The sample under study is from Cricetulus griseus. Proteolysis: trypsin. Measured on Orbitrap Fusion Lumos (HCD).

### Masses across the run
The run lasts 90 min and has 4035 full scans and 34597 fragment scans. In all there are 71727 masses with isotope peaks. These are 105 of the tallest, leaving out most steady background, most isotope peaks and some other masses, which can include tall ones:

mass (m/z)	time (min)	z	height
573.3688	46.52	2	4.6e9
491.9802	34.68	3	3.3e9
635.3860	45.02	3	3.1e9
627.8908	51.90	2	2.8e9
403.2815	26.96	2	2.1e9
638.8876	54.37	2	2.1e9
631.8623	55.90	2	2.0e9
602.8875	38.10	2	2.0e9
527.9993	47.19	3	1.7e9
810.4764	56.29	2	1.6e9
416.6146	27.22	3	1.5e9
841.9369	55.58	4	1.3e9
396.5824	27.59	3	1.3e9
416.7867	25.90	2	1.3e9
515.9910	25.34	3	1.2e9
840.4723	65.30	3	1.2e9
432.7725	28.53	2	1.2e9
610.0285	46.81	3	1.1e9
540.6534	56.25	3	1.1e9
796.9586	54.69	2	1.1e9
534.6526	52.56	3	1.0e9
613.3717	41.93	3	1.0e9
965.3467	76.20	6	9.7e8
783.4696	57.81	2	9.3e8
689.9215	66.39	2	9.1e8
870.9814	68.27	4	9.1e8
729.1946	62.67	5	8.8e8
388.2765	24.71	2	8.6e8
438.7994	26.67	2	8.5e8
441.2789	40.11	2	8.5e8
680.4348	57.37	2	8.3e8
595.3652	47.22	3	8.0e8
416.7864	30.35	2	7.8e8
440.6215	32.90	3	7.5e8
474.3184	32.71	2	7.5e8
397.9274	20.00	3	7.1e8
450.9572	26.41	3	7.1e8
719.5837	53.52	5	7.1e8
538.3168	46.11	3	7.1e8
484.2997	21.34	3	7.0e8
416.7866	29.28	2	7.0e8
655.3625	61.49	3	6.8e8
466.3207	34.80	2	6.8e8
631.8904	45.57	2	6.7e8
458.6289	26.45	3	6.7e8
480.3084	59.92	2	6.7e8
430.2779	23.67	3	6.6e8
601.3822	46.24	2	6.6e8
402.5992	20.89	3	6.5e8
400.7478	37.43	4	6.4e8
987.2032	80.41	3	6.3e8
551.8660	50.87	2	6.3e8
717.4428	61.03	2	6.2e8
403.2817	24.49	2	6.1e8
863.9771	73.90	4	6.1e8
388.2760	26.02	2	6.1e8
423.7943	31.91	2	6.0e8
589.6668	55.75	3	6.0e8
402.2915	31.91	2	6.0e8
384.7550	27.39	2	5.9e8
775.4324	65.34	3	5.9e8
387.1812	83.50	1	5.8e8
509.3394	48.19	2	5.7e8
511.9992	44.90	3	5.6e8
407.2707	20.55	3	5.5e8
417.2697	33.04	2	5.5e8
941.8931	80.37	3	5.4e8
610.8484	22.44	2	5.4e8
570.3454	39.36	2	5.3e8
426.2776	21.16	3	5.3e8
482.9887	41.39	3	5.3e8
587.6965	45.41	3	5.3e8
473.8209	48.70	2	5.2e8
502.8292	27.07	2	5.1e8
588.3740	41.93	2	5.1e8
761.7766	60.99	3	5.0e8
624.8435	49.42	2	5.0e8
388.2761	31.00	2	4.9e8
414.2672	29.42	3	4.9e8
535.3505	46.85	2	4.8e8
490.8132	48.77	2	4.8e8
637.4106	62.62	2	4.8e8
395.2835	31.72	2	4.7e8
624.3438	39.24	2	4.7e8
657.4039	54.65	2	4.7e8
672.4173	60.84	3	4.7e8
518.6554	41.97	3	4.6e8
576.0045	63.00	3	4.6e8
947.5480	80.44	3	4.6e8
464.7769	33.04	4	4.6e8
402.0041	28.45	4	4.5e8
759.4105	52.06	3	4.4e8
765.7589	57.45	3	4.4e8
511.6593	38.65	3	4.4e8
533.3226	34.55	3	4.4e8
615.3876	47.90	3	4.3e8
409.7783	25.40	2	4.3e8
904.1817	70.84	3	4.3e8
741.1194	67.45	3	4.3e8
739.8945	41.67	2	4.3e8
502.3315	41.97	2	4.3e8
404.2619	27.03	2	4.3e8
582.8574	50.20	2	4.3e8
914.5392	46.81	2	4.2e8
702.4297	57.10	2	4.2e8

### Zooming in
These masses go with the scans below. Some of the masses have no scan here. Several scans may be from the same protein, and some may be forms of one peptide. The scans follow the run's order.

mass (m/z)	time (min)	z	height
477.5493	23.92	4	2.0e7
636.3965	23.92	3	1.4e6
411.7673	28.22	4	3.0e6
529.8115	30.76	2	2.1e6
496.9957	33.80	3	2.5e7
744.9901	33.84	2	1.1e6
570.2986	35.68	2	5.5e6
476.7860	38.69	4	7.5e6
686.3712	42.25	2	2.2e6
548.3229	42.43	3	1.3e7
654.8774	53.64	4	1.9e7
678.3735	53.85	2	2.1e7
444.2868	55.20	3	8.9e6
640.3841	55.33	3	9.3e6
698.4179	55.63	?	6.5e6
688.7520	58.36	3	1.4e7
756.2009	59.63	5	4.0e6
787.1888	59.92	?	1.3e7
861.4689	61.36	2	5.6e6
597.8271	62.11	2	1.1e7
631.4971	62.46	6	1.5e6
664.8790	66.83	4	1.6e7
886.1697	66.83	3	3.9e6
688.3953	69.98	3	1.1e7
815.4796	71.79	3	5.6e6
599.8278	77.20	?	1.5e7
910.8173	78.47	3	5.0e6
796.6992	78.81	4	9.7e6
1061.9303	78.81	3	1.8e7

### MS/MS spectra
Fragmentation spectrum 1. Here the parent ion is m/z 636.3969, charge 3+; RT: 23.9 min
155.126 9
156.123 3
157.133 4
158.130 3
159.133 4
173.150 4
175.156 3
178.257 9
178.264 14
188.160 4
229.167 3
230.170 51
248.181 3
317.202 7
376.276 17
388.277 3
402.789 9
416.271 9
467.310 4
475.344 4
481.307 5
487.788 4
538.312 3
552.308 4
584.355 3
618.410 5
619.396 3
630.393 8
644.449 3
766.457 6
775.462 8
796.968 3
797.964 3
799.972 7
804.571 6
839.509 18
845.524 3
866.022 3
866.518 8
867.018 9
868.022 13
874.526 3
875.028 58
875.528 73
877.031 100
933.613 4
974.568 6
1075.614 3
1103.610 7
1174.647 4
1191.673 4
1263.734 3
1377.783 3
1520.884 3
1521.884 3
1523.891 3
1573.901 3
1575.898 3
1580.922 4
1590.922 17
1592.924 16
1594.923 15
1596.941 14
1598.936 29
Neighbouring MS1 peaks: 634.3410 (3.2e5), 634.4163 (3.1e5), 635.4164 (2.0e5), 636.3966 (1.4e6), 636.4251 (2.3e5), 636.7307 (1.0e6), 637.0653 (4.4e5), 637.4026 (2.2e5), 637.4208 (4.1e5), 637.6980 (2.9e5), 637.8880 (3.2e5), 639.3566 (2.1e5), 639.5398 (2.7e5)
Fragment annotation:
ion	m/z
y1 +K[+229.1629]	376.276
y3 +AK[+229.1629]	804.571
y3++	402.789
y4 +E	933.613
y4++	467.310
y7 +SNE	1263.734
b2 +[+229.1629]-GK[+229.1629]	644.449
b4 +SN	845.524
b5 +E	974.568
b5++	487.788
b6 +E	1103.610
b6++	552.308
b7 +A	1174.647
b8++ +K[+229.1629]	766.457
a6	1075.614
prec-H2O+++	630.393
cleaved tag	230.170
First choice: [+229.1629]-GK[+229.1629]SNEEAK[+229.1629]K[+229.1629] - fairly high

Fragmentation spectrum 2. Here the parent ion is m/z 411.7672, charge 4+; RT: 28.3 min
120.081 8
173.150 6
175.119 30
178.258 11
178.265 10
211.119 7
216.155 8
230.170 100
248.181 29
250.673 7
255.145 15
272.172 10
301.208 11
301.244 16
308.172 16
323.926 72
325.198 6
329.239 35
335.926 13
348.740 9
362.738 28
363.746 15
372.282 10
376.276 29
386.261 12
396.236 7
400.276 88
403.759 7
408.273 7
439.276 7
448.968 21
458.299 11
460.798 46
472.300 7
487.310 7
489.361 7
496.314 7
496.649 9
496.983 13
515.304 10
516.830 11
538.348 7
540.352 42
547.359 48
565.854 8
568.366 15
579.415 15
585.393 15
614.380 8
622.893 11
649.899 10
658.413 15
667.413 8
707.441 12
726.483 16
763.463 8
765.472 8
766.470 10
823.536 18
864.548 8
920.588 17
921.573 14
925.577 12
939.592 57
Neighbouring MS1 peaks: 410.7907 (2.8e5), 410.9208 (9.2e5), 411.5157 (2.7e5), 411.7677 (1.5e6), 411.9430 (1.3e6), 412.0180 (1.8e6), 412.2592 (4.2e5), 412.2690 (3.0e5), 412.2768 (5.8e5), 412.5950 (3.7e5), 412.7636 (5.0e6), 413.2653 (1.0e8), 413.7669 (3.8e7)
Fragment annotation:
ion	m/z
y1 +R	175.119
y2 +P	272.172
y4 +PK[+229.1629]	726.483
y4++	363.746
y5 +P	823.536
y6 +P	920.588
y6++	460.798
y9++ +PAR	622.893
y10++ +A	658.413
y10+++	439.276
b1 +[+229.1629]-V	329.239
b2 +A	400.276
b4 +PA	568.366
b5++ +R	362.738
b9+++	458.299
y2-NH3	255.145
y5-NH3++	403.759
y8-NH3++	565.854
y9-NH3++	614.380
y10-NH3++	649.899
b5-NH3	707.441
a1	301.244
a2	372.282
int. PAR	325.198
int. APAR	396.236
cleaved tag	230.170
First choice: [+229.1629]-VAPARPPPK[+229.1629]PR - high

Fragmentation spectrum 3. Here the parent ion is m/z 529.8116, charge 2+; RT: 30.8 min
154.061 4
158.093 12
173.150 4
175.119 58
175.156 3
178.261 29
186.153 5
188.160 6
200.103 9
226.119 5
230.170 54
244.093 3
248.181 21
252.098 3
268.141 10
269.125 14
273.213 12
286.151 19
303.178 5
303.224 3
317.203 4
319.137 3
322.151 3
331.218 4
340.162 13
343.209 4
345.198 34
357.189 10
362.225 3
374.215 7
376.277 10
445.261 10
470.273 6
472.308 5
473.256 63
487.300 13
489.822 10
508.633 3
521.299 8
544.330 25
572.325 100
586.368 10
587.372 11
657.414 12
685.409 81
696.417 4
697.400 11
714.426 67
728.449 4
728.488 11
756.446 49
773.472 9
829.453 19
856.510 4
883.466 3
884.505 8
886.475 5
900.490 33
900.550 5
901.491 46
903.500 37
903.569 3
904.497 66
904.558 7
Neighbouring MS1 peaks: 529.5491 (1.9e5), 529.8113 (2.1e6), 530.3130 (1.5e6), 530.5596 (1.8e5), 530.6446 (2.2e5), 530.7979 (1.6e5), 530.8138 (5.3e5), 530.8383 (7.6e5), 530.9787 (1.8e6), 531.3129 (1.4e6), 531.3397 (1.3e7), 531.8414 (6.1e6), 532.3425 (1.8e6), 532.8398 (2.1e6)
Fragment annotation:
ion	m/z
y1 +R	175.119
y2 +Q	303.178
y3 +A	374.215
y4 +L	487.300
y5 +V	586.368
y6 +Q	714.426
b1 +[+229.1629]-D	345.198
b2 +Q	473.256
b3 +V	572.325
b4 +L	685.409
b5 +A	756.446
b6 +Q	884.505
y1-NH3	158.093
y2-NH3	286.151
y3-NH3	357.189
y4-NH3	470.273
y6-NH3	697.400
a1	317.203
a2	445.261
a3	544.330
a4	657.414
a5	728.449
a6	856.510
prec-NH3++	521.299
int. AQ	200.103
cleaved tag	230.170
First choice: [+229.1629]-DQVLAQR - high

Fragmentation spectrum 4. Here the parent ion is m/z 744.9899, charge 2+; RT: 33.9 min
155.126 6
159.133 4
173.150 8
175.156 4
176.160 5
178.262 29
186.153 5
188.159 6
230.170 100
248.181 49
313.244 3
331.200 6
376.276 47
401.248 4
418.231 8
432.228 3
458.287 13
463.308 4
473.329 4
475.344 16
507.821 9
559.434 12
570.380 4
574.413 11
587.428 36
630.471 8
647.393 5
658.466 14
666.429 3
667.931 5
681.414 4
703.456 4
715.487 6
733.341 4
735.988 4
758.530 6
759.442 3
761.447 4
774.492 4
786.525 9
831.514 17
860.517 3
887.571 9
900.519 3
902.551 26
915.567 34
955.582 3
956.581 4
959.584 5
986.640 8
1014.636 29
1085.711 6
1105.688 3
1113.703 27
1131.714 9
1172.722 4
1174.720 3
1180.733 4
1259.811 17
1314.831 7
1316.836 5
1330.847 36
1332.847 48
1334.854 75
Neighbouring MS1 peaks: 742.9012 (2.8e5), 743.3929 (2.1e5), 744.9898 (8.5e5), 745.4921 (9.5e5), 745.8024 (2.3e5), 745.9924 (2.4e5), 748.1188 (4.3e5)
Fragment annotation:
ion	m/z
y1 +K[+229.1629]	376.276
y2 +V	475.344
y3 +V	574.413
y4 +E	703.456
y5 +A	774.492
y6 +G	831.514
y7 +A	902.551
b1 +[+229.1629]-K[+229.1629]	587.428
b2 +A	658.466
b3 +G	715.487
b4 +A	786.525
b5 +E	915.567
b5++	458.287
b6 +V	1014.636
b6++	507.821
b7 +V	1113.703
a1	559.434
a2	630.471
a4	758.530
a5	887.571
a6	986.640
a7	1085.711
prec-H2O++	735.988
cleaved tag	230.170
First choice: [+229.1629]-K[+229.1629]AGAEVVK[+229.1629] - high

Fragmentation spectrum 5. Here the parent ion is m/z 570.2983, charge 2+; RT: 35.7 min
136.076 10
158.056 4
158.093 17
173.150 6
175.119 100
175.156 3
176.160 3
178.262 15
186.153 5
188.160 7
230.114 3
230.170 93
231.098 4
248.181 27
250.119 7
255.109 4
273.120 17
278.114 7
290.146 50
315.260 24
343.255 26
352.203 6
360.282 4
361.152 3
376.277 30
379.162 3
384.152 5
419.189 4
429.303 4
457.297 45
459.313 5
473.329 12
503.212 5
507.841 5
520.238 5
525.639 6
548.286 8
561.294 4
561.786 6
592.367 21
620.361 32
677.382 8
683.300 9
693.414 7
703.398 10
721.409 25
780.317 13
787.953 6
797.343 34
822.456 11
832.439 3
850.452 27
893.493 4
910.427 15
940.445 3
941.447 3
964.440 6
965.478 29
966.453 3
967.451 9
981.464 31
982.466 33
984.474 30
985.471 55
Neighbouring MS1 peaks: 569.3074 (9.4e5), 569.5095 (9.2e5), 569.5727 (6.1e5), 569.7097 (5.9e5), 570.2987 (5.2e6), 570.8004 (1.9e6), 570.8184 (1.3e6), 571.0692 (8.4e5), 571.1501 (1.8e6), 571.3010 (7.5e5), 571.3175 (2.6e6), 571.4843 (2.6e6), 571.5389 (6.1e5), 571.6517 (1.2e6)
Fragment annotation:
ion	m/z
y1 +R	175.119
y2 +D	290.146
y3 +E	419.189
y4 +T	520.238
y5 +Y	683.300
y6 +N	797.343
b1 +[+229.1629]-I	343.255
b2 +N	457.297
b3 +Y	620.361
b4 +T	721.409
b5 +E	850.452
b6 +D	965.478
y1-NH3	158.093
y2-NH3	273.120
y4-NH3	503.212
y6-NH3	780.317
b4-H2O	703.398
b5-H2O	832.439
a1	315.260
a2	429.303
a3	592.367
a4	693.414
a5	822.456
prec-H2O++	561.294
prec-NH3++	561.786
int. TE	231.098
int. NY-CO	250.119
int. NY	278.114
int. NYT-H2O	361.152
int. NYT	379.162
imm. Y	136.076
cleaved tag	230.170
First choice: [+229.1629]-INYTEDR - high

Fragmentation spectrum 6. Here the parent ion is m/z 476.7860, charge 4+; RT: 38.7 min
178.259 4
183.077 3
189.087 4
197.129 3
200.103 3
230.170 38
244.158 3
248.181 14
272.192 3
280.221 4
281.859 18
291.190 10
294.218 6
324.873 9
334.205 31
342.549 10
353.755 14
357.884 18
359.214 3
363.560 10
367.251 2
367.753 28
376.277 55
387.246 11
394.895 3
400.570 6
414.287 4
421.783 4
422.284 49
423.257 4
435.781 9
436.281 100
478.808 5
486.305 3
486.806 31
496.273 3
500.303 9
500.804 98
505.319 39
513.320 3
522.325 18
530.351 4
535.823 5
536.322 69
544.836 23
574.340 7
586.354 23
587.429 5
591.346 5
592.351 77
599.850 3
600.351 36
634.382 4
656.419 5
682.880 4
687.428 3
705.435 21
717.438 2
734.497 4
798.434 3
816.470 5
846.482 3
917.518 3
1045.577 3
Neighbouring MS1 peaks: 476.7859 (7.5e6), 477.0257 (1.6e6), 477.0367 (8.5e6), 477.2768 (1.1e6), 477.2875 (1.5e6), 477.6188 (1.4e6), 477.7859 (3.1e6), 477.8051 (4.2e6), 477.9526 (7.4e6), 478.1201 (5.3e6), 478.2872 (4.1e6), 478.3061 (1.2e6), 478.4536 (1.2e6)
Fragment annotation:
ion	m/z
y1 +K[+229.1629]	376.277
y2 +E	505.319
y3 +S	592.351
y4 +L	705.435
b1 +[+229.1629]-K[+229.1629]	587.429
b1++	294.218
b2 +F	734.497
b2++	367.753
b3++ +H	436.281
b3+++	291.190
b4++ +E	500.804
b4+++	334.205
b5++ +A	536.322
b5+++	357.884
b6++ +Q	600.351
b6+++	400.570
y2-H2O++	244.158
y3-H2O	574.340
y4-H2O	687.428
y5-NH3	816.470
b6-H2O++	591.346
int. AQ	200.103
cleaved tag	230.170
First choice: [+229.1629]-K[+229.1629]FHEAQLSEK[+229.1629] - high

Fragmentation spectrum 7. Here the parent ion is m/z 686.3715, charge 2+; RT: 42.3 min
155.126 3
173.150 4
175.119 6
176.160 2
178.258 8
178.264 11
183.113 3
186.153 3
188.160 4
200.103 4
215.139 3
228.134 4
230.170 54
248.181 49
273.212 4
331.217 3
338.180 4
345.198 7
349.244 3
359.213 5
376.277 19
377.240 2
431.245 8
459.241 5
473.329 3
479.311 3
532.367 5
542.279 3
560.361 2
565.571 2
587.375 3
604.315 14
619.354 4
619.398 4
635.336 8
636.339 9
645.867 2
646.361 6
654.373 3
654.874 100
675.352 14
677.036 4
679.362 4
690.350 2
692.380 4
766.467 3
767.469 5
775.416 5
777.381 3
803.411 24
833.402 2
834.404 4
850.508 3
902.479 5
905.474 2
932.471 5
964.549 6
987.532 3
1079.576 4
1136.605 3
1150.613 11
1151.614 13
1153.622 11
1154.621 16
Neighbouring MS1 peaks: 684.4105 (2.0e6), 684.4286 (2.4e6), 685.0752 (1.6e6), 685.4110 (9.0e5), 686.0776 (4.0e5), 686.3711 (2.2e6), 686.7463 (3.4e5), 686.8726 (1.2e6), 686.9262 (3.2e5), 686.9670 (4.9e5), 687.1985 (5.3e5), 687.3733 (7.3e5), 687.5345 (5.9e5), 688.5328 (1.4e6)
Fragment annotation:
ion	m/z
y1 +K[+229.1629]	376.277
y3 +GV	532.367
y4 +S	619.398
y5 +F	766.467
b1 +[+229.1629]-D	345.198
b2 +N	459.241
b3-CH4SO	542.279
b6-CH4SO	833.402
b7-CH4SO	932.471
a2	431.245
prec-CH4SO++	654.373
cleaved tag	230.170
First choice: [+229.1629]-DNM[+15.9949]FSGVK[+229.1629] - fairly high

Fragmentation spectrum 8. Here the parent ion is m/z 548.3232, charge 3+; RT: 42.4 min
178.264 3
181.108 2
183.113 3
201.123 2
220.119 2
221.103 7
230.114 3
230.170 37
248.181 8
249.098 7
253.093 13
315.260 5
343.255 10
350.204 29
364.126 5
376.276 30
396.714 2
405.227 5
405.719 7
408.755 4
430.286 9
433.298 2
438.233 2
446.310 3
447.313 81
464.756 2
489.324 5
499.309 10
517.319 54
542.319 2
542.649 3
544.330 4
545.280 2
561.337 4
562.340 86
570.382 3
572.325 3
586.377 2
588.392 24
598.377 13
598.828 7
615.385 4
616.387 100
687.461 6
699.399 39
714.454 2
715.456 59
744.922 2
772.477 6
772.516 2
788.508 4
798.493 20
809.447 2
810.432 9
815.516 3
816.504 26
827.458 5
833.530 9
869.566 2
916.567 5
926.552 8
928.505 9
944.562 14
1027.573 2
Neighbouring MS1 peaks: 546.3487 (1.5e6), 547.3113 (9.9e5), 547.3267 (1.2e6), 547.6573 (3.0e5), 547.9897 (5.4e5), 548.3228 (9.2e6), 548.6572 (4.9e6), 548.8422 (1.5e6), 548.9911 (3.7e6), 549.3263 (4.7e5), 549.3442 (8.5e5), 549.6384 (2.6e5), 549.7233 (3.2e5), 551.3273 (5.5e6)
Fragment annotation:
ion	m/z
y1 +K[+229.1629]	376.276
y2 +A	447.313
y3 +D	562.340
y4 +H	699.399
y4++	350.204
y5 +Q	827.458
y6 +T	928.505
y6++	464.756
y7 +V	1027.573
b1 +[+229.1629]-L	343.255
b2 +S	430.286
b3 +S	517.319
b4 +V	616.387
b5 +V	715.456
b6 +T	816.504
b7 +Q	944.562
b9++ +HD	598.828
y3-H2O	544.330
y5-H2O	809.447
y5-NH3	810.432
y5-H2O++	405.227
y5-NH3++	405.719
b3-H2O	499.309
b4-H2O	598.377
b6-H2O	798.493
b7-H2O	926.552
a1	315.260
a3	489.324
a4	588.392
a5	687.461
a6	788.508
a7	916.567
prec-H2O+++	542.319
prec-NH3+++	542.649
int. VT-H2O	183.113
int. VT	201.123
int. TQ	230.114
int. HD	253.093
cleaved tag	230.170
First choice: [+229.1629]-LSSVVTQHDAK[+229.1629] - high

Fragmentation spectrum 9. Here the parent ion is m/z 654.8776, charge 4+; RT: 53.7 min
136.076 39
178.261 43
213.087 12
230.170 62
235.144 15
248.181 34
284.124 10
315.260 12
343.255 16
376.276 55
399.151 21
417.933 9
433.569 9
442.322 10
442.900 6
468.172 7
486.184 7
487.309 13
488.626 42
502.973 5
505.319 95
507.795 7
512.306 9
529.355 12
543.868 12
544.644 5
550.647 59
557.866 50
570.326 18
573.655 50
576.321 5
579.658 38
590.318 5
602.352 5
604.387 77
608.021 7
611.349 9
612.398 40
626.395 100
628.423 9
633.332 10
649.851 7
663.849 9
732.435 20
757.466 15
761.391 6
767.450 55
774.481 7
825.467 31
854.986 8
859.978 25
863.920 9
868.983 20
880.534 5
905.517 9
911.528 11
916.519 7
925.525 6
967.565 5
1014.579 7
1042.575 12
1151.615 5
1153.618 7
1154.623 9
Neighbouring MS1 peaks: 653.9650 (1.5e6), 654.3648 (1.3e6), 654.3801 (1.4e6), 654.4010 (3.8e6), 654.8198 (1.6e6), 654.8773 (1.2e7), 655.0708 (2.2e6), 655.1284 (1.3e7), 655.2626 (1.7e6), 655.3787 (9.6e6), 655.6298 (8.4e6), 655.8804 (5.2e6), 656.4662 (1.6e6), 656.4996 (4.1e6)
Fragment annotation:
ion	m/z
y1 +K[+229.1629]	376.276
y2 +E	505.319
y3 +V	604.387
y4 +Y	767.450
y5 +L	880.534
y6 +S	967.565
b1 +[+229.1629]-I	343.255
b2 +V	442.322
b3 +S	529.355
b4 +V	628.423
b5 +E	757.466
b6++ +K[+229.1629]	557.866
b7++ +H	626.395
b7+++	417.933
b9++ +PD	732.435
b9+++	488.626
b10+++ +A	512.306
b11++ +D	825.467
b11+++	550.647
b12++ +S	868.983
b12+++	579.658
b13++ +L	925.525
y2-H2O	487.309
b12-H2O++	859.978
b13-H2O++	916.519
a1	315.260
int. PD	213.087
int. PDA	284.124
int. PDAD	399.151
int. PDADS	486.184
imm. Y	136.076
cleaved tag	230.170
First choice: [+229.1629]-IVSVEK[+229.1629]HPDADSLYVEK[+229.1629] - high

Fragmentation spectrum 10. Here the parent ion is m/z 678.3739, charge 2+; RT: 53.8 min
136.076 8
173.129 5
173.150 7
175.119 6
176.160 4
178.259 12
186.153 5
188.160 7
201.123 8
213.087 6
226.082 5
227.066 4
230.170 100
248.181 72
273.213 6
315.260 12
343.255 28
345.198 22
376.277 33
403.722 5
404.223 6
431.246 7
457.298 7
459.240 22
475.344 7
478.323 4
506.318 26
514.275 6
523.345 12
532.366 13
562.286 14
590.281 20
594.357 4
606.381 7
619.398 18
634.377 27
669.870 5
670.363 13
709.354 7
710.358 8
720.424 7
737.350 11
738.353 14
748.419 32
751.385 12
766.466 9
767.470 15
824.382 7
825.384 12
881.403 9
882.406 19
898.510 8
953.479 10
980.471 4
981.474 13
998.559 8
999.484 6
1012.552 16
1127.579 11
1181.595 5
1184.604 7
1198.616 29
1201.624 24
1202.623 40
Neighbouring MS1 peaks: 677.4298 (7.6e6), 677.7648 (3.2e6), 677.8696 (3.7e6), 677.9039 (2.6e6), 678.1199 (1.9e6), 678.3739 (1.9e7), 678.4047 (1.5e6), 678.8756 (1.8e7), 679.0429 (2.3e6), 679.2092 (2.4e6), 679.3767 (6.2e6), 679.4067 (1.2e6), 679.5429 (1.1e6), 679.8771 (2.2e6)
Compared with scan 7, the neutral mass is about 16.00 Da lighter. Recurring here: scan 7's b1, b2, y1, y3, y4 and y5.
Fragment annotation:
ion	m/z
y1 +K[+229.1629]	376.277
y2 +V	475.344
y3 +G	532.366
y4 +S	619.398
y5 +F	766.466
b1 +[+229.1629]-D	345.198
b2 +N	459.240
b3 +M	590.281
b4 +F	737.350
b5 +S	824.382
b6 +G	881.403
b7 +V	980.471
a2	431.246
a3	562.286
a4	709.354
cleaved tag	230.170
First choice: [+229.1629]-DNMFSGVK[+229.1629] - high

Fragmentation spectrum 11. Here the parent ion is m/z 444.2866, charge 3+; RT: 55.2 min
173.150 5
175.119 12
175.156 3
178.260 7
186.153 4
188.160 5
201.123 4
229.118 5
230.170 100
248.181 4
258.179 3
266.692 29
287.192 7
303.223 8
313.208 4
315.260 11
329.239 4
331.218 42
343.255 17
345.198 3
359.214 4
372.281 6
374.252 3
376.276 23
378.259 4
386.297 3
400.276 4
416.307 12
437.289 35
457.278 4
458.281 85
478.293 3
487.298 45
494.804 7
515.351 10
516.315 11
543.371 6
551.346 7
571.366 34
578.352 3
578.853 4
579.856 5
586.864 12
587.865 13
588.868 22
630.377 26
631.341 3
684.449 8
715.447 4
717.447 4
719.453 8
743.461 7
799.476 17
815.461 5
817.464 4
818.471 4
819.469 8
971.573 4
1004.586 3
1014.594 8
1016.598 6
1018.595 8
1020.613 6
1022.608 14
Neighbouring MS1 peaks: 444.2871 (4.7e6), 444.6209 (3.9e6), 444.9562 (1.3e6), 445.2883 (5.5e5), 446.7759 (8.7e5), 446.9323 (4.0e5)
Fragment annotation:
ion	m/z
y1 +K[+229.1629]	376.276
y2++ +R	266.692
y5++ +LLD	437.289
y6++ +D	494.804
b1 +[+229.1629]-I	343.255
b2 +D	458.281
b3 +L	571.366
b4 +L	684.449
b5 +D	799.476
b6++ +R	478.293
y2-NH3	515.351
y2-NH3++	258.179
y3-NH3	630.377
y4-NH3	743.461
y6-NH3	971.573
a1	315.260
a3	543.371
int. DL-CO	201.123
int. DL	229.118
cleaved tag	230.170
First choice: [+229.1629]-IDLLDRK[+229.1629] - high

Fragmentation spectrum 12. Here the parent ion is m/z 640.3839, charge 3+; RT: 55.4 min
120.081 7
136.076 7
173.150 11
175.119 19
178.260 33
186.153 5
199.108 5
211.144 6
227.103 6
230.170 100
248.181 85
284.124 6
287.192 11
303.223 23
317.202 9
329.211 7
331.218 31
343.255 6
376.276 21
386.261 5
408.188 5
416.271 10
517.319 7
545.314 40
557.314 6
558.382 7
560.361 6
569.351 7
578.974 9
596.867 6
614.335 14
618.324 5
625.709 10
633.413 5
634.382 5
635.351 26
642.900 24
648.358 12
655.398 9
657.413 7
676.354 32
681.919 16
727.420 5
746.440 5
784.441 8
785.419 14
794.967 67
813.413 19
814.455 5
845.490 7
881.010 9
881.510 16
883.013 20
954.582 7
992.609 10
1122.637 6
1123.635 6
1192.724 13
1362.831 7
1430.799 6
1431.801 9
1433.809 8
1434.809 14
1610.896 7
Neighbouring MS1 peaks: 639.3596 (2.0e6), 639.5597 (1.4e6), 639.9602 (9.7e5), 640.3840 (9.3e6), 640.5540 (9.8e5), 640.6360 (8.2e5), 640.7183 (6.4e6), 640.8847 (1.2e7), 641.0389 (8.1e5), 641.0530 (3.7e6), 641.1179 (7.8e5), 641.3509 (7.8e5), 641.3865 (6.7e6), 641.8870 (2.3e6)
Fragment annotation:
ion	m/z
y1 +R	175.119
y5	635.351
y6 +K[+229.1629]	992.609
y8 +SI	1192.724
y8++	596.867
y10 +GI	1362.831
y10++	681.919
y11++ +E	746.440
y12++ +P	794.967
b1 +[+229.1629]-T	331.218
b3 +PE	557.314
b4 +G	614.335
b5 +I	727.420
b6 +S	814.455
b8++ +IK[+229.1629]	642.900
y3-NH3	408.188
y5-NH3	618.324
a1	303.223
prec-H2O+++	634.382
int. PEG	284.124
int. SIK[+229.1629]	558.382
imm. Y	136.076
cleaved tag	230.170
First choice: [+229.1629]-TPEGISIK[+229.1629]PLYSR - high

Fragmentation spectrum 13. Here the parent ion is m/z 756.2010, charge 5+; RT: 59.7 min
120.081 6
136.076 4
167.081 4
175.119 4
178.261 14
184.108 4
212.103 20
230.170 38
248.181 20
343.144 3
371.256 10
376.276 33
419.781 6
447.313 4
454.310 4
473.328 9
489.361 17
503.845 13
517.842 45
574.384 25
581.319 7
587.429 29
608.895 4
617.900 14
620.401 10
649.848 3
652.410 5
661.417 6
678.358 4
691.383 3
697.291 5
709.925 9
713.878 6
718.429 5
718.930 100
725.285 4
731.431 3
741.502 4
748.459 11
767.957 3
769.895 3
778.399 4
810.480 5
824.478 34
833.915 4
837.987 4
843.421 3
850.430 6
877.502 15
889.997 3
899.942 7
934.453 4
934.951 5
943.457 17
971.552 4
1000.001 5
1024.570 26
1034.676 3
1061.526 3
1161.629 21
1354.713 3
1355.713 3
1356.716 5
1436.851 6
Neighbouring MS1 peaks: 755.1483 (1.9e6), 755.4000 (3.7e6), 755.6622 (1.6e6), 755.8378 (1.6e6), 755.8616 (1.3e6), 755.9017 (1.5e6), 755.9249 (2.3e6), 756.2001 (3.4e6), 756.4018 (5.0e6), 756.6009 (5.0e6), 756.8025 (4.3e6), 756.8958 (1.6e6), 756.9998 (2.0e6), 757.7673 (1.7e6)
Fragment annotation:
ion	m/z
y1 +K[+229.1629]	376.276
y2 +L	489.361
y3 +M	620.401
y4 +Q	748.459
y5 +E	877.502
y6 +F	1024.570
y7 +H	1161.629
y7++	581.319
y8++ +H	649.848
y9 +G	1355.713
y9++	678.358
y10++ +A	713.878
y11++ +E	778.399
y13++ +NE	899.942
y14++ +S	943.457
y15++ +L	1000.001
b1 +[+229.1629]-K[+229.1629]	587.429
b3 +PG	741.502
b3++	371.256
b4++ +P	419.781
b6 +PV	1034.676
b6++	517.842
b7++ +L	574.384
b8++ +S	617.900
b9++ +S	661.417
b10 +D	1436.851
b10++	718.930
b12++ +PN	824.478
b13++ +M	889.997
y4-NH3	731.431
y12-H2O++	833.915
y14-H2O++	934.453
y14-NH3++	934.951
b8-H2O++	608.895
b9-H2O++	652.410
b10-H2O++	709.925
int. PN-CO	184.108
int. PN	212.103
int. PNM	343.144
imm. F	120.081
cleaved tag	230.170
y9 iso1	1356.716
First choice: [+229.1629]-K[+229.1629]PGPPVLSSDPNMLSNEEAGHHFEQMLK[+229.1629] - high

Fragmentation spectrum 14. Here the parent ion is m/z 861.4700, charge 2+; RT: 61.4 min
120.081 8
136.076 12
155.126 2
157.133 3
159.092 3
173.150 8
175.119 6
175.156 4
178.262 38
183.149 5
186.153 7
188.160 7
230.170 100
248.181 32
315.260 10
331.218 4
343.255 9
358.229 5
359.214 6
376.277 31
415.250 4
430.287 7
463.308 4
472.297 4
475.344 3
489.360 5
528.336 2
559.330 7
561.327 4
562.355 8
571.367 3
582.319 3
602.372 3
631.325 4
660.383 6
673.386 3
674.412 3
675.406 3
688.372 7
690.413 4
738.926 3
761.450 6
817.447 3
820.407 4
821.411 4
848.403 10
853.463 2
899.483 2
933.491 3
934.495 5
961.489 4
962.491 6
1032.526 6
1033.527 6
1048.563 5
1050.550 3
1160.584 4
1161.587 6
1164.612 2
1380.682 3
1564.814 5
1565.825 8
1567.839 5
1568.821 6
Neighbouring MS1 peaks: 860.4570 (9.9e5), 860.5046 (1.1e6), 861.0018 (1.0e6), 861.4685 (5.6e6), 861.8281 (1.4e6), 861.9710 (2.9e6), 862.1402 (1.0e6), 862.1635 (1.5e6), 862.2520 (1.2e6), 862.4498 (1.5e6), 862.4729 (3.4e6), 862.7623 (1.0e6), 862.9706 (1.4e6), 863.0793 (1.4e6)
Fragment annotation:
ion	m/z
y1 +K[+229.1629]	376.277
y2 +W	562.355
y3 +Q	690.413
y4 +A	761.450
b1 +[+229.1629]-I	343.255
b2 +S	430.287
b3 +E	559.330
b4 +E	688.372
b5 +C[+57.0215]	848.403
b6 +I	961.489
b7 +A	1032.526
b8 +Q	1160.584
y3-NH3	673.386
a1	315.260
a5	820.407
a6	933.491
imm. W	159.092
cleaved tag	230.170
b7 iso1	1033.527
First choice: [+229.1629]-ISEEC[+57.0215]IAQWK[+229.1629] - high

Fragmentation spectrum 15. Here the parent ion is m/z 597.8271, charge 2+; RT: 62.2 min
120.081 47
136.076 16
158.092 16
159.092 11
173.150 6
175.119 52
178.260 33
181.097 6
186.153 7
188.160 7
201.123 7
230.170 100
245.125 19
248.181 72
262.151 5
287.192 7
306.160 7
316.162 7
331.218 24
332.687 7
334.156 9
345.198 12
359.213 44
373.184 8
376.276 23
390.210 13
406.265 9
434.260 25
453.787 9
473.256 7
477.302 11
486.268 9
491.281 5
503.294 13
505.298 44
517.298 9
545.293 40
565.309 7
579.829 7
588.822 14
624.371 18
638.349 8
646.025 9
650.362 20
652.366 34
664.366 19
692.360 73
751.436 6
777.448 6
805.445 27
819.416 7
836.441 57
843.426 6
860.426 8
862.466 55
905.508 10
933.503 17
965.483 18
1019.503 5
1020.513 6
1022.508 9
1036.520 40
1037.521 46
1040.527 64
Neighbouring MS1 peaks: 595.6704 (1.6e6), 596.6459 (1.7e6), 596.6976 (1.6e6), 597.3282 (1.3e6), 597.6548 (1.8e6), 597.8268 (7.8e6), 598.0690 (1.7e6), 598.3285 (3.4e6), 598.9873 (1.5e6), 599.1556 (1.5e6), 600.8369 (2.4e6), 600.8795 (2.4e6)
Fragment annotation:
ion	m/z
y1 +R	175.119
y2 +S	262.151
y4 +GA	390.210
y5 +L	503.294
y6 +F	650.362
y7 +W	836.441
b1 +[+229.1629]-E	359.213
b2 +W	545.293
b3 +F	692.360
b4 +L	805.445
b5 +G	862.466
b6 +A	933.503
y1-NH3	158.092
y2-NH3	245.125
y3-NH3	316.162
y4-NH3	373.184
y5-NH3	486.268
y7-NH3	819.416
a1	331.218
a2	517.298
a3	664.366
a4	777.448
a6	905.508
prec-H2O++	588.822
int. WF-CO	306.160
int. WF	334.156
imm. F	120.081
imm. W	159.092
cleaved tag	230.170
First choice: [+229.1629]-EWFLGASR - high

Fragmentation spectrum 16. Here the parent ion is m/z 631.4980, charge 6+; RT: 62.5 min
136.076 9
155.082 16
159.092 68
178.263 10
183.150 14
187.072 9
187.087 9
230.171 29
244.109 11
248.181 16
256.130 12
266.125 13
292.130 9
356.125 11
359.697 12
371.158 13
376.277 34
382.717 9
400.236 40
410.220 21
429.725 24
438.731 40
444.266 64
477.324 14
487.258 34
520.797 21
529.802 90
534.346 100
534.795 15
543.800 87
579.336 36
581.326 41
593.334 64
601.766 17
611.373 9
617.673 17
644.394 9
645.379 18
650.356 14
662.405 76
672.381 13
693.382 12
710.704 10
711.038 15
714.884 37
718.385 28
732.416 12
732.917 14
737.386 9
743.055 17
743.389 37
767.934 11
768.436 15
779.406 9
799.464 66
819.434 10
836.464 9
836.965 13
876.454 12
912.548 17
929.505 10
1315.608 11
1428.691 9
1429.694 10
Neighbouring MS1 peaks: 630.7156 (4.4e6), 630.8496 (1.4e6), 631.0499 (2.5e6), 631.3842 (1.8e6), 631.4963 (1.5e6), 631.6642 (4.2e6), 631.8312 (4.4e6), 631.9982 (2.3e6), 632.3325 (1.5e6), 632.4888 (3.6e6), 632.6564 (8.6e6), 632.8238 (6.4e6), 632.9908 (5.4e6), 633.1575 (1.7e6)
Fragment annotation:
ion	m/z
y1 +K[+229.1629]	376.277
y2 +T	477.324
y3 +G	534.346
y4 +Q	662.405
y5 +H	799.464
y5++	400.236
y6 +I	912.548
y10++	732.416
y11++ +A	767.934
y12++ +H	836.464
y17+++	710.704
y18+++ +P	743.055
b2 +[+229.1629]-VD	444.266
b3 +H	581.326
b4 +H	718.385
b4++	359.697
b5 +T	819.434
b5++	410.220
b6 +G	876.454
b6++	438.731
b7++ +P	487.258
b8++ +I	543.800
b9++ +V	593.334
b11++ +WG	714.884
b12++ +E	779.406
y4-H2O	644.394
y4-NH3	645.379
b6-H2O++	429.725
b8-H2O++	534.795
int. GP	155.082
int. GE	187.072
int. WG	244.109
int. TGP	256.130
int. QH	266.125
int. YQ	292.130
int. PGTN[+0.9840]	371.158
imm. Y	136.076
imm. W	159.092
cleaved tag	230.171
y17+++ iso1	711.038
y10++ iso1	732.917
y18+++ iso1	743.389
y11++ iso1	768.436
y12++ iso1	836.965
First choice: [+229.1629]-VDHHTGPIVWGEPGTN[+0.9840]GQHAFYQLIHQGTK[+229.1629] - fairly high; alternatively [+229.1629]-VDHHTGPIVWGEPGTNGQHAFYQLIHQGTK[+229.1629] with an M+1 precursor - very low

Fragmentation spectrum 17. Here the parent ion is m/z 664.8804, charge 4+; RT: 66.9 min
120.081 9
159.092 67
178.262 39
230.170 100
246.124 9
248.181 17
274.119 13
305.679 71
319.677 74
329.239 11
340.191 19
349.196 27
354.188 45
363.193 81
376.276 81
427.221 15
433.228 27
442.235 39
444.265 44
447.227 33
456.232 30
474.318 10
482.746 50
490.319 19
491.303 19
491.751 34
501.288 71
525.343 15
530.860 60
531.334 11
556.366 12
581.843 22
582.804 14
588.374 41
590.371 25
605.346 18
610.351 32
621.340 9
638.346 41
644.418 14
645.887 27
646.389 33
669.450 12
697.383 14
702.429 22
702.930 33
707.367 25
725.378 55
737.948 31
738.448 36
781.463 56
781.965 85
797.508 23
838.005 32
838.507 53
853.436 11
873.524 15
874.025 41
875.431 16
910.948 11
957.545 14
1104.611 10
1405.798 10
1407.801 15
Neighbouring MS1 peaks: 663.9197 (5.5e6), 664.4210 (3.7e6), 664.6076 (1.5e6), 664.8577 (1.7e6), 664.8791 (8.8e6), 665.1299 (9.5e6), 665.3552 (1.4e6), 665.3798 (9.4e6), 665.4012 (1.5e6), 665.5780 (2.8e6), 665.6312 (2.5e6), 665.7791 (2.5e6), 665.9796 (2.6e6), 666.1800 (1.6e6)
Fragment annotation:
ion	m/z
y1 +K[+229.1629]	376.276
y2 +D	491.303
y3 +V	590.371
y4++ +K[+229.1629]	474.318
y5++ +L	530.860
y6++ +D	588.374
y7++ +D	645.887
y8++ +I	702.429
y9++ +A	737.948
y10++ +S	781.463
y11++ +L	838.005
y12++ +A	873.524
b1 +[+229.1629]-V	329.239
b2 +D	444.265
b3 +G	501.288
b4 +H	638.346
b4++	319.677
b5 +S	725.378
b5++	363.193
b6++ +W	456.232
b7++ +A	491.751
b5-H2O	707.367
b5-H2O++	354.188
b6-H2O++	447.227
b7-H2O++	482.746
b9-H2O++	582.804
a4	610.351
a5	697.383
int. SW-CO	246.124
int. SW	274.119
imm. W	159.092
cleaved tag	230.170
y7++ iso1	646.389
y8++ iso1	702.930
y9++ iso1	738.448
y10++ iso1	781.965
y11++ iso1	838.507
First choice: [+229.1629]-VDGHSWALSAIDDLK[+229.1629]VDK[+229.1629] - high
Probable second peptide in the scan: [+229.1629]-VTTLPTDFHYETDALVQLHLK[+229.1629]PGIR (5+), giving b3 531.334, b4 644.418, b7 957.545, b8 1104.611

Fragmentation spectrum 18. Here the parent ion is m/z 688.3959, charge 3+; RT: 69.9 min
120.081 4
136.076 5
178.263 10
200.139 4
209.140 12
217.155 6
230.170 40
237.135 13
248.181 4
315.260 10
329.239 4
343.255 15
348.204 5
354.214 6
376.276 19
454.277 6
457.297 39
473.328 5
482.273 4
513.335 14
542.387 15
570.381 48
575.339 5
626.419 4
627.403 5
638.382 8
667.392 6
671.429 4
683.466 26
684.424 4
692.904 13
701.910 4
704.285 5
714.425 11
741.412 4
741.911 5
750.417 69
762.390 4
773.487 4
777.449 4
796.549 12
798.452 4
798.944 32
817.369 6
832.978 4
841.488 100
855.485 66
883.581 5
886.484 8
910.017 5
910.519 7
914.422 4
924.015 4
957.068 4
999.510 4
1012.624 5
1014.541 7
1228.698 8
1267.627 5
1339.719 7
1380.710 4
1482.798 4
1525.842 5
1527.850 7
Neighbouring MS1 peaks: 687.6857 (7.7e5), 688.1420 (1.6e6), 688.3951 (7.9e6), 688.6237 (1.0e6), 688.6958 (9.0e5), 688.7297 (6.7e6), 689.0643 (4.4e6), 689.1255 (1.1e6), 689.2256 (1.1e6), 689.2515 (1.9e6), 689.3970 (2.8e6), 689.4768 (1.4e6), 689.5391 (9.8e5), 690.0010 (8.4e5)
Fragment annotation:
ion	m/z
y2 +VV	217.155
y3 +H	354.214
y11	1267.627
y12 +L	1380.710
b1 +[+229.1629]-I	343.255
b2 +N	457.297
b3 +I	570.381
b4 +I	683.466
b5 +L	796.549
b6 +S	883.581
b7 +E	1012.624
b9 +TD	1228.698
b10++ +R	692.904
b11++ +D	750.417
b12++ +P	798.944
b13++ +L	855.485
b14++ +H	924.015
b11-NH3	1482.798
b11-H2O++	741.412
b11-NH3++	741.911
a1	315.260
a3	542.387
int. HV-CO	209.140
int. HV	237.135
int. PLH	348.204
int. RDPL	482.273
cleaved tag	230.170
First choice: [+229.1629]-INIILSETDRDPLHVV - high

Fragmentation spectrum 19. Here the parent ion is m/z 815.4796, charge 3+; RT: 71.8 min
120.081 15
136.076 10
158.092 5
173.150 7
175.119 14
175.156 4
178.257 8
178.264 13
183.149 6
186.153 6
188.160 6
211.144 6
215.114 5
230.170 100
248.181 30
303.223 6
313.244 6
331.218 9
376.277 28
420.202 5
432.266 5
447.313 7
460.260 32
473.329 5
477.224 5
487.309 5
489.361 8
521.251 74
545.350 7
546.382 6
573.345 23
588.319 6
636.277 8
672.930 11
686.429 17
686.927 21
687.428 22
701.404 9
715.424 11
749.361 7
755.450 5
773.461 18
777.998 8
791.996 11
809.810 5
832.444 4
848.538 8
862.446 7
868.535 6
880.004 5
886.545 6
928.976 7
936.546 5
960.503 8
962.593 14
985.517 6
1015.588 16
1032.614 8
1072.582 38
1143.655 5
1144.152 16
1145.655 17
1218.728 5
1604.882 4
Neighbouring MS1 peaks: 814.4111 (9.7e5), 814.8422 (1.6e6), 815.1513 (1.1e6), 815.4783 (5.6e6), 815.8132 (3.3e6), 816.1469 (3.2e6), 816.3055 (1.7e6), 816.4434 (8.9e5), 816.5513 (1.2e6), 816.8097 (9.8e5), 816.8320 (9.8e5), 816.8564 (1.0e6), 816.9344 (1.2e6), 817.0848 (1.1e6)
Fragment annotation:
ion	m/z
y1 +R	175.119
y4 +GMG	420.202
y5 +T	521.251
y6 +D	636.277
y7 +L	749.361
y8 +L	862.446
y10 +PL	1072.582
y11++ +K[+229.1629]	715.424
y14++ +SLE	880.004
y15++ +L	936.546
b1 +[+229.1629]-T	331.218
b2 +E	460.260
b3 +I	573.345
b4 +L	686.429
b5 +S	773.461
b6 +L	886.545
b7 +E	1015.588
b8++ +K[+229.1629]	686.927
b10++ +PL	791.996
b11++ +L	848.538
b13++ +LD	962.593
y1-NH3	158.092
y2-NH3	215.114
b5-H2O	755.450
b6-H2O	868.535
b15-H2O++	1032.614
a1	303.223
a2	432.266
a3	545.350
prec-NH3+++	809.810
int. PL-CO	183.149
int. PL	211.144
int. EK[+229.1629]	487.309
int. SLEK[+229.1629]	687.428
cleaved tag	230.170
First choice: [+229.1629]-TEILSLEK[+229.1629]PLLLDTGMGR - high

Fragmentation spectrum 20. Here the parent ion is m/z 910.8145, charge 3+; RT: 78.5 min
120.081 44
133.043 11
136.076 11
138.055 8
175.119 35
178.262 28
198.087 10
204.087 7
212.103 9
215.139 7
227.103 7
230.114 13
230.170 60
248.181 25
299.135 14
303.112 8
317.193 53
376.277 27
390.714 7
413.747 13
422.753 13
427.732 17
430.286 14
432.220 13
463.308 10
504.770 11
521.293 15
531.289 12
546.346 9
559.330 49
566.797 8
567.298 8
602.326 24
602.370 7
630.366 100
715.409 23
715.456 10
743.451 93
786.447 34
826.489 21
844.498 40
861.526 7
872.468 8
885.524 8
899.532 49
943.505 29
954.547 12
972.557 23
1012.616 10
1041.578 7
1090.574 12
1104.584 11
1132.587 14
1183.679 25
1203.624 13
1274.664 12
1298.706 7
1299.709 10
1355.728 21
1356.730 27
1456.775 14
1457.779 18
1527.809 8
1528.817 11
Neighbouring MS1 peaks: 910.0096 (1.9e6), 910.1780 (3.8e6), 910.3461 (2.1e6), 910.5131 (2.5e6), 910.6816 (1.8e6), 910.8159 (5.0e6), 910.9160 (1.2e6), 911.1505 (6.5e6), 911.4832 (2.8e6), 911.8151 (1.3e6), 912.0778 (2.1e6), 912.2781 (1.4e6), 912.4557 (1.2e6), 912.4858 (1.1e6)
Fragment annotation:
ion	m/z
y1 +R	175.119
y3 +AA	317.193
y4 +D	432.220
y5 +V	531.289
y6 +A	602.326
y7 +L	715.409
y8 +A	786.447
y9 +L	899.532
y10 +I	1012.616
y12 +GN	1183.679
y13 +D	1298.706
y14 +G	1355.728
y15 +T	1456.775
y16 +A	1527.809
b2 +[+229.1629]-SL	430.286
b3 +E	559.330
b4 +A	630.366
b5 +L	743.451
b6 +T	844.498
b7 +Q	972.557
b8 +C[+57.0215]	1132.587
b9 +A	1203.624
b10 +A	1274.664
b6-H2O	826.489
b7-H2O	954.547
a4	602.370
a5	715.456
int. TQ-H2O	212.103
int. LT	215.139
int. TQ	230.114
int. C[+57.0215]AA	303.112
imm. C(cam)	133.043
cleaved tag	230.170
y13 iso1	1299.709
y14 iso1	1356.730
y15 iso1	1457.779
y16 iso1	1528.817
First choice: [+229.1629]-SLEALTQC[+57.0215]AATGDGNILALAVDAAR - high

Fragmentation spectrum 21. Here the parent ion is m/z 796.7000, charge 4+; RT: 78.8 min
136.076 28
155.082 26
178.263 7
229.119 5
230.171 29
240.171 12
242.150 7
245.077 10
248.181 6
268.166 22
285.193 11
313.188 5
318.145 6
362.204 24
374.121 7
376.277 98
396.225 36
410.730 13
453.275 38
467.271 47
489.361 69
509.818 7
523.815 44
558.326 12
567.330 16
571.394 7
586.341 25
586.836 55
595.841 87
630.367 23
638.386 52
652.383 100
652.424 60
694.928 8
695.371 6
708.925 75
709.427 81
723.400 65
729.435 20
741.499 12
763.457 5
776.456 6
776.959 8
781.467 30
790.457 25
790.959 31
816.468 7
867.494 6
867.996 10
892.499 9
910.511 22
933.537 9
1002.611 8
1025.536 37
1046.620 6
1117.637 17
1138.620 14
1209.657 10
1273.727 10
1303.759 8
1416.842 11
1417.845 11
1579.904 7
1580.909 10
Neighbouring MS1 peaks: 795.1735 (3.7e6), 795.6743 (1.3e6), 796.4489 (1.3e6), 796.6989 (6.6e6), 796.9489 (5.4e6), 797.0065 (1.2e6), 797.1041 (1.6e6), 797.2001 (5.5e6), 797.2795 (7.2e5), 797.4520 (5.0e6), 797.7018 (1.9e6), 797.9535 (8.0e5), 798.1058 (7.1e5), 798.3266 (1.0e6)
Fragment annotation:
ion	m/z
y1 +K[+229.1629]	376.277
y2 +L	489.361
y3 +Y	652.424
y4 +E	781.467
y5 +E	910.511
y6 +D	1025.536
y7 +L	1138.620
y8 +A	1209.657
b3 +[+229.1629]-QVE	586.341
b4 +H	723.400
b4++	362.204
b5++ +P	410.730
b6 +L	933.537
b6++	467.271
b7 +L	1046.620
b7++	523.815
b8++ +S	567.330
b9++ +G	595.841
b10 +L	1303.759
b10++	652.383
b11 +L	1416.842
b11++	708.925
b12 +Y	1579.904
b12++	790.457
b14++ +PG	867.494
y4-H2O	763.457
y5-H2O	892.499
b8-H2O++	558.326
b9-H2O++	586.836
int. PG	155.082
int. VE	229.119
int. LQ	242.150
int. DE	245.077
int. PGL	268.166
int. LQA	313.188
int. YPG	318.145
int. DEE	374.121
int. PGLQ	396.225
imm. Y	136.076
cleaved tag	230.171
b11++ iso1	709.427
b12++ iso1	790.959
b14++ iso1	867.996
b11 iso1	1417.845
b12 iso1	1580.909
First choice: [+229.1629]-QVEHPLLSGLLYPGLQALDEEYLK[+229.1629] - high

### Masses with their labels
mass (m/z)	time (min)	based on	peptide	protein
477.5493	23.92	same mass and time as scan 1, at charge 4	[+229.1629]-GK[+229.1629]SNEEAK[+229.1629]K[+229.1629]	GPI
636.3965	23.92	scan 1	[+229.1629]-GK[+229.1629]SNEEAK[+229.1629]K[+229.1629]	GPI
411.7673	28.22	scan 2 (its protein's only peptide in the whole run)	[+229.1629]-VAPARPPPK[+229.1629]PR	Neurabin-2 isoform X2 (A0A9J7JX30) (rests on one peptide)
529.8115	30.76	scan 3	[+229.1629]-DQVLAQR	Mmut
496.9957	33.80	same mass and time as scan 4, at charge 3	[+229.1629]-K[+229.1629]AGAEVVK[+229.1629]	Yars1
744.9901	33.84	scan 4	[+229.1629]-K[+229.1629]AGAEVVK[+229.1629]	Yars1
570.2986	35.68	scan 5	[+229.1629]-INYTEDR	GPI
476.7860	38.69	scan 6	[+229.1629]-K[+229.1629]FHEAQLSEK[+229.1629]	Nup155
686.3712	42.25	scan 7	[+229.1629]-DNM[+15.9949]FSGVK[+229.1629]	GPI
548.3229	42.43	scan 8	[+229.1629]-LSSVVTQHDAK[+229.1629]	Yars1
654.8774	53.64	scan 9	[+229.1629]-IVSVEK[+229.1629]HPDADSLYVEK[+229.1629]	Yars1
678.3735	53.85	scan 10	[+229.1629]-DNMFSGVK[+229.1629]	GPI
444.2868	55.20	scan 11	[+229.1629]-IDLLDRK[+229.1629]	Yars1
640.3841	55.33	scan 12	[+229.1629]-TPEGISIK[+229.1629]PLYSR	Mmut
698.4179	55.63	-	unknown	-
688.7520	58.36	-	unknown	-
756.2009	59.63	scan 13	[+229.1629]-K[+229.1629]PGPPVLSSDPNMLSNEEAGHHFEQMLK[+229.1629]	Nup155
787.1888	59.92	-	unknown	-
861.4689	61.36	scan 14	[+229.1629]-ISEEC[+57.0215]IAQWK[+229.1629]	Yars1
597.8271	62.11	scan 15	[+229.1629]-EWFLGASR	GPI
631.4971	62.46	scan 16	[+229.1629]-VDHHTGPIVWGEPGTN[+0.9840]GQHAFYQLIHQGTK[+229.1629] (modification uncertain)	GPI
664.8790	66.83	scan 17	[+229.1629]-VDGHSWALSAIDDLK[+229.1629]VDK[+229.1629]	Nup155
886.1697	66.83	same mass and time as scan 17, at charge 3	[+229.1629]-VDGHSWALSAIDDLK[+229.1629]VDK[+229.1629]	Nup155
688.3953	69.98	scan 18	[+229.1629]-INIILSETDRDPLHVV	Nif3l1
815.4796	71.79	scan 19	[+229.1629]-TEILSLEK[+229.1629]PLLLDTGMGR	Nif3l1
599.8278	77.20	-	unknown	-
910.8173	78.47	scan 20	[+229.1629]-SLEALTQC[+57.0215]AATGDGNILALAVDAAR	Mmut
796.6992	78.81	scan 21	[+229.1629]-QVEHPLLSGLLYPGLQALDEEYLK[+229.1629]	Yars1
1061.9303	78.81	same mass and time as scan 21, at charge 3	[+229.1629]-QVEHPLLSGLLYPGLQALDEEYLK[+229.1629]	Yars1

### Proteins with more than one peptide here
- Scans 1, 5, 7, 10, 15 and 16: 5 peptides of Glucose-6-phosphate isomerase (GPI, P50309). These scans cover residues 82-96, 227-234, 371-400 and 439-447 of its 558 residues.
- Scans 3, 12 and 20: 3 peptides of Methylmalonyl-CoA mutase, mitochondrial (Mmut, A0A061ILK7). These scans cover residues 61-73 and 524-555 of its 748 residues.
- Scans 4, 8, 9, 11, 14 and 21: 6 peptides of Tyrosine--tRNA ligase (Yars1, A0A8C2LU27). These scans cover residues 172-214, 268-274, 411-427 and 533-542 of its 564 residues.
- Scans 6, 13 and 17: 3 peptides of Nuclear pore complex protein Nup155 (Nup155, A0A8C2N6I4). These scans cover residues 455-472, 767-776 and 999-1026 of its 1392 residues.
- Scans 18 and 19: 2 peptides of NIF3-like protein 1 (Nif3l1, G3HUK8). These scans cover residues 264-281 and 391-406 of its 406 residues.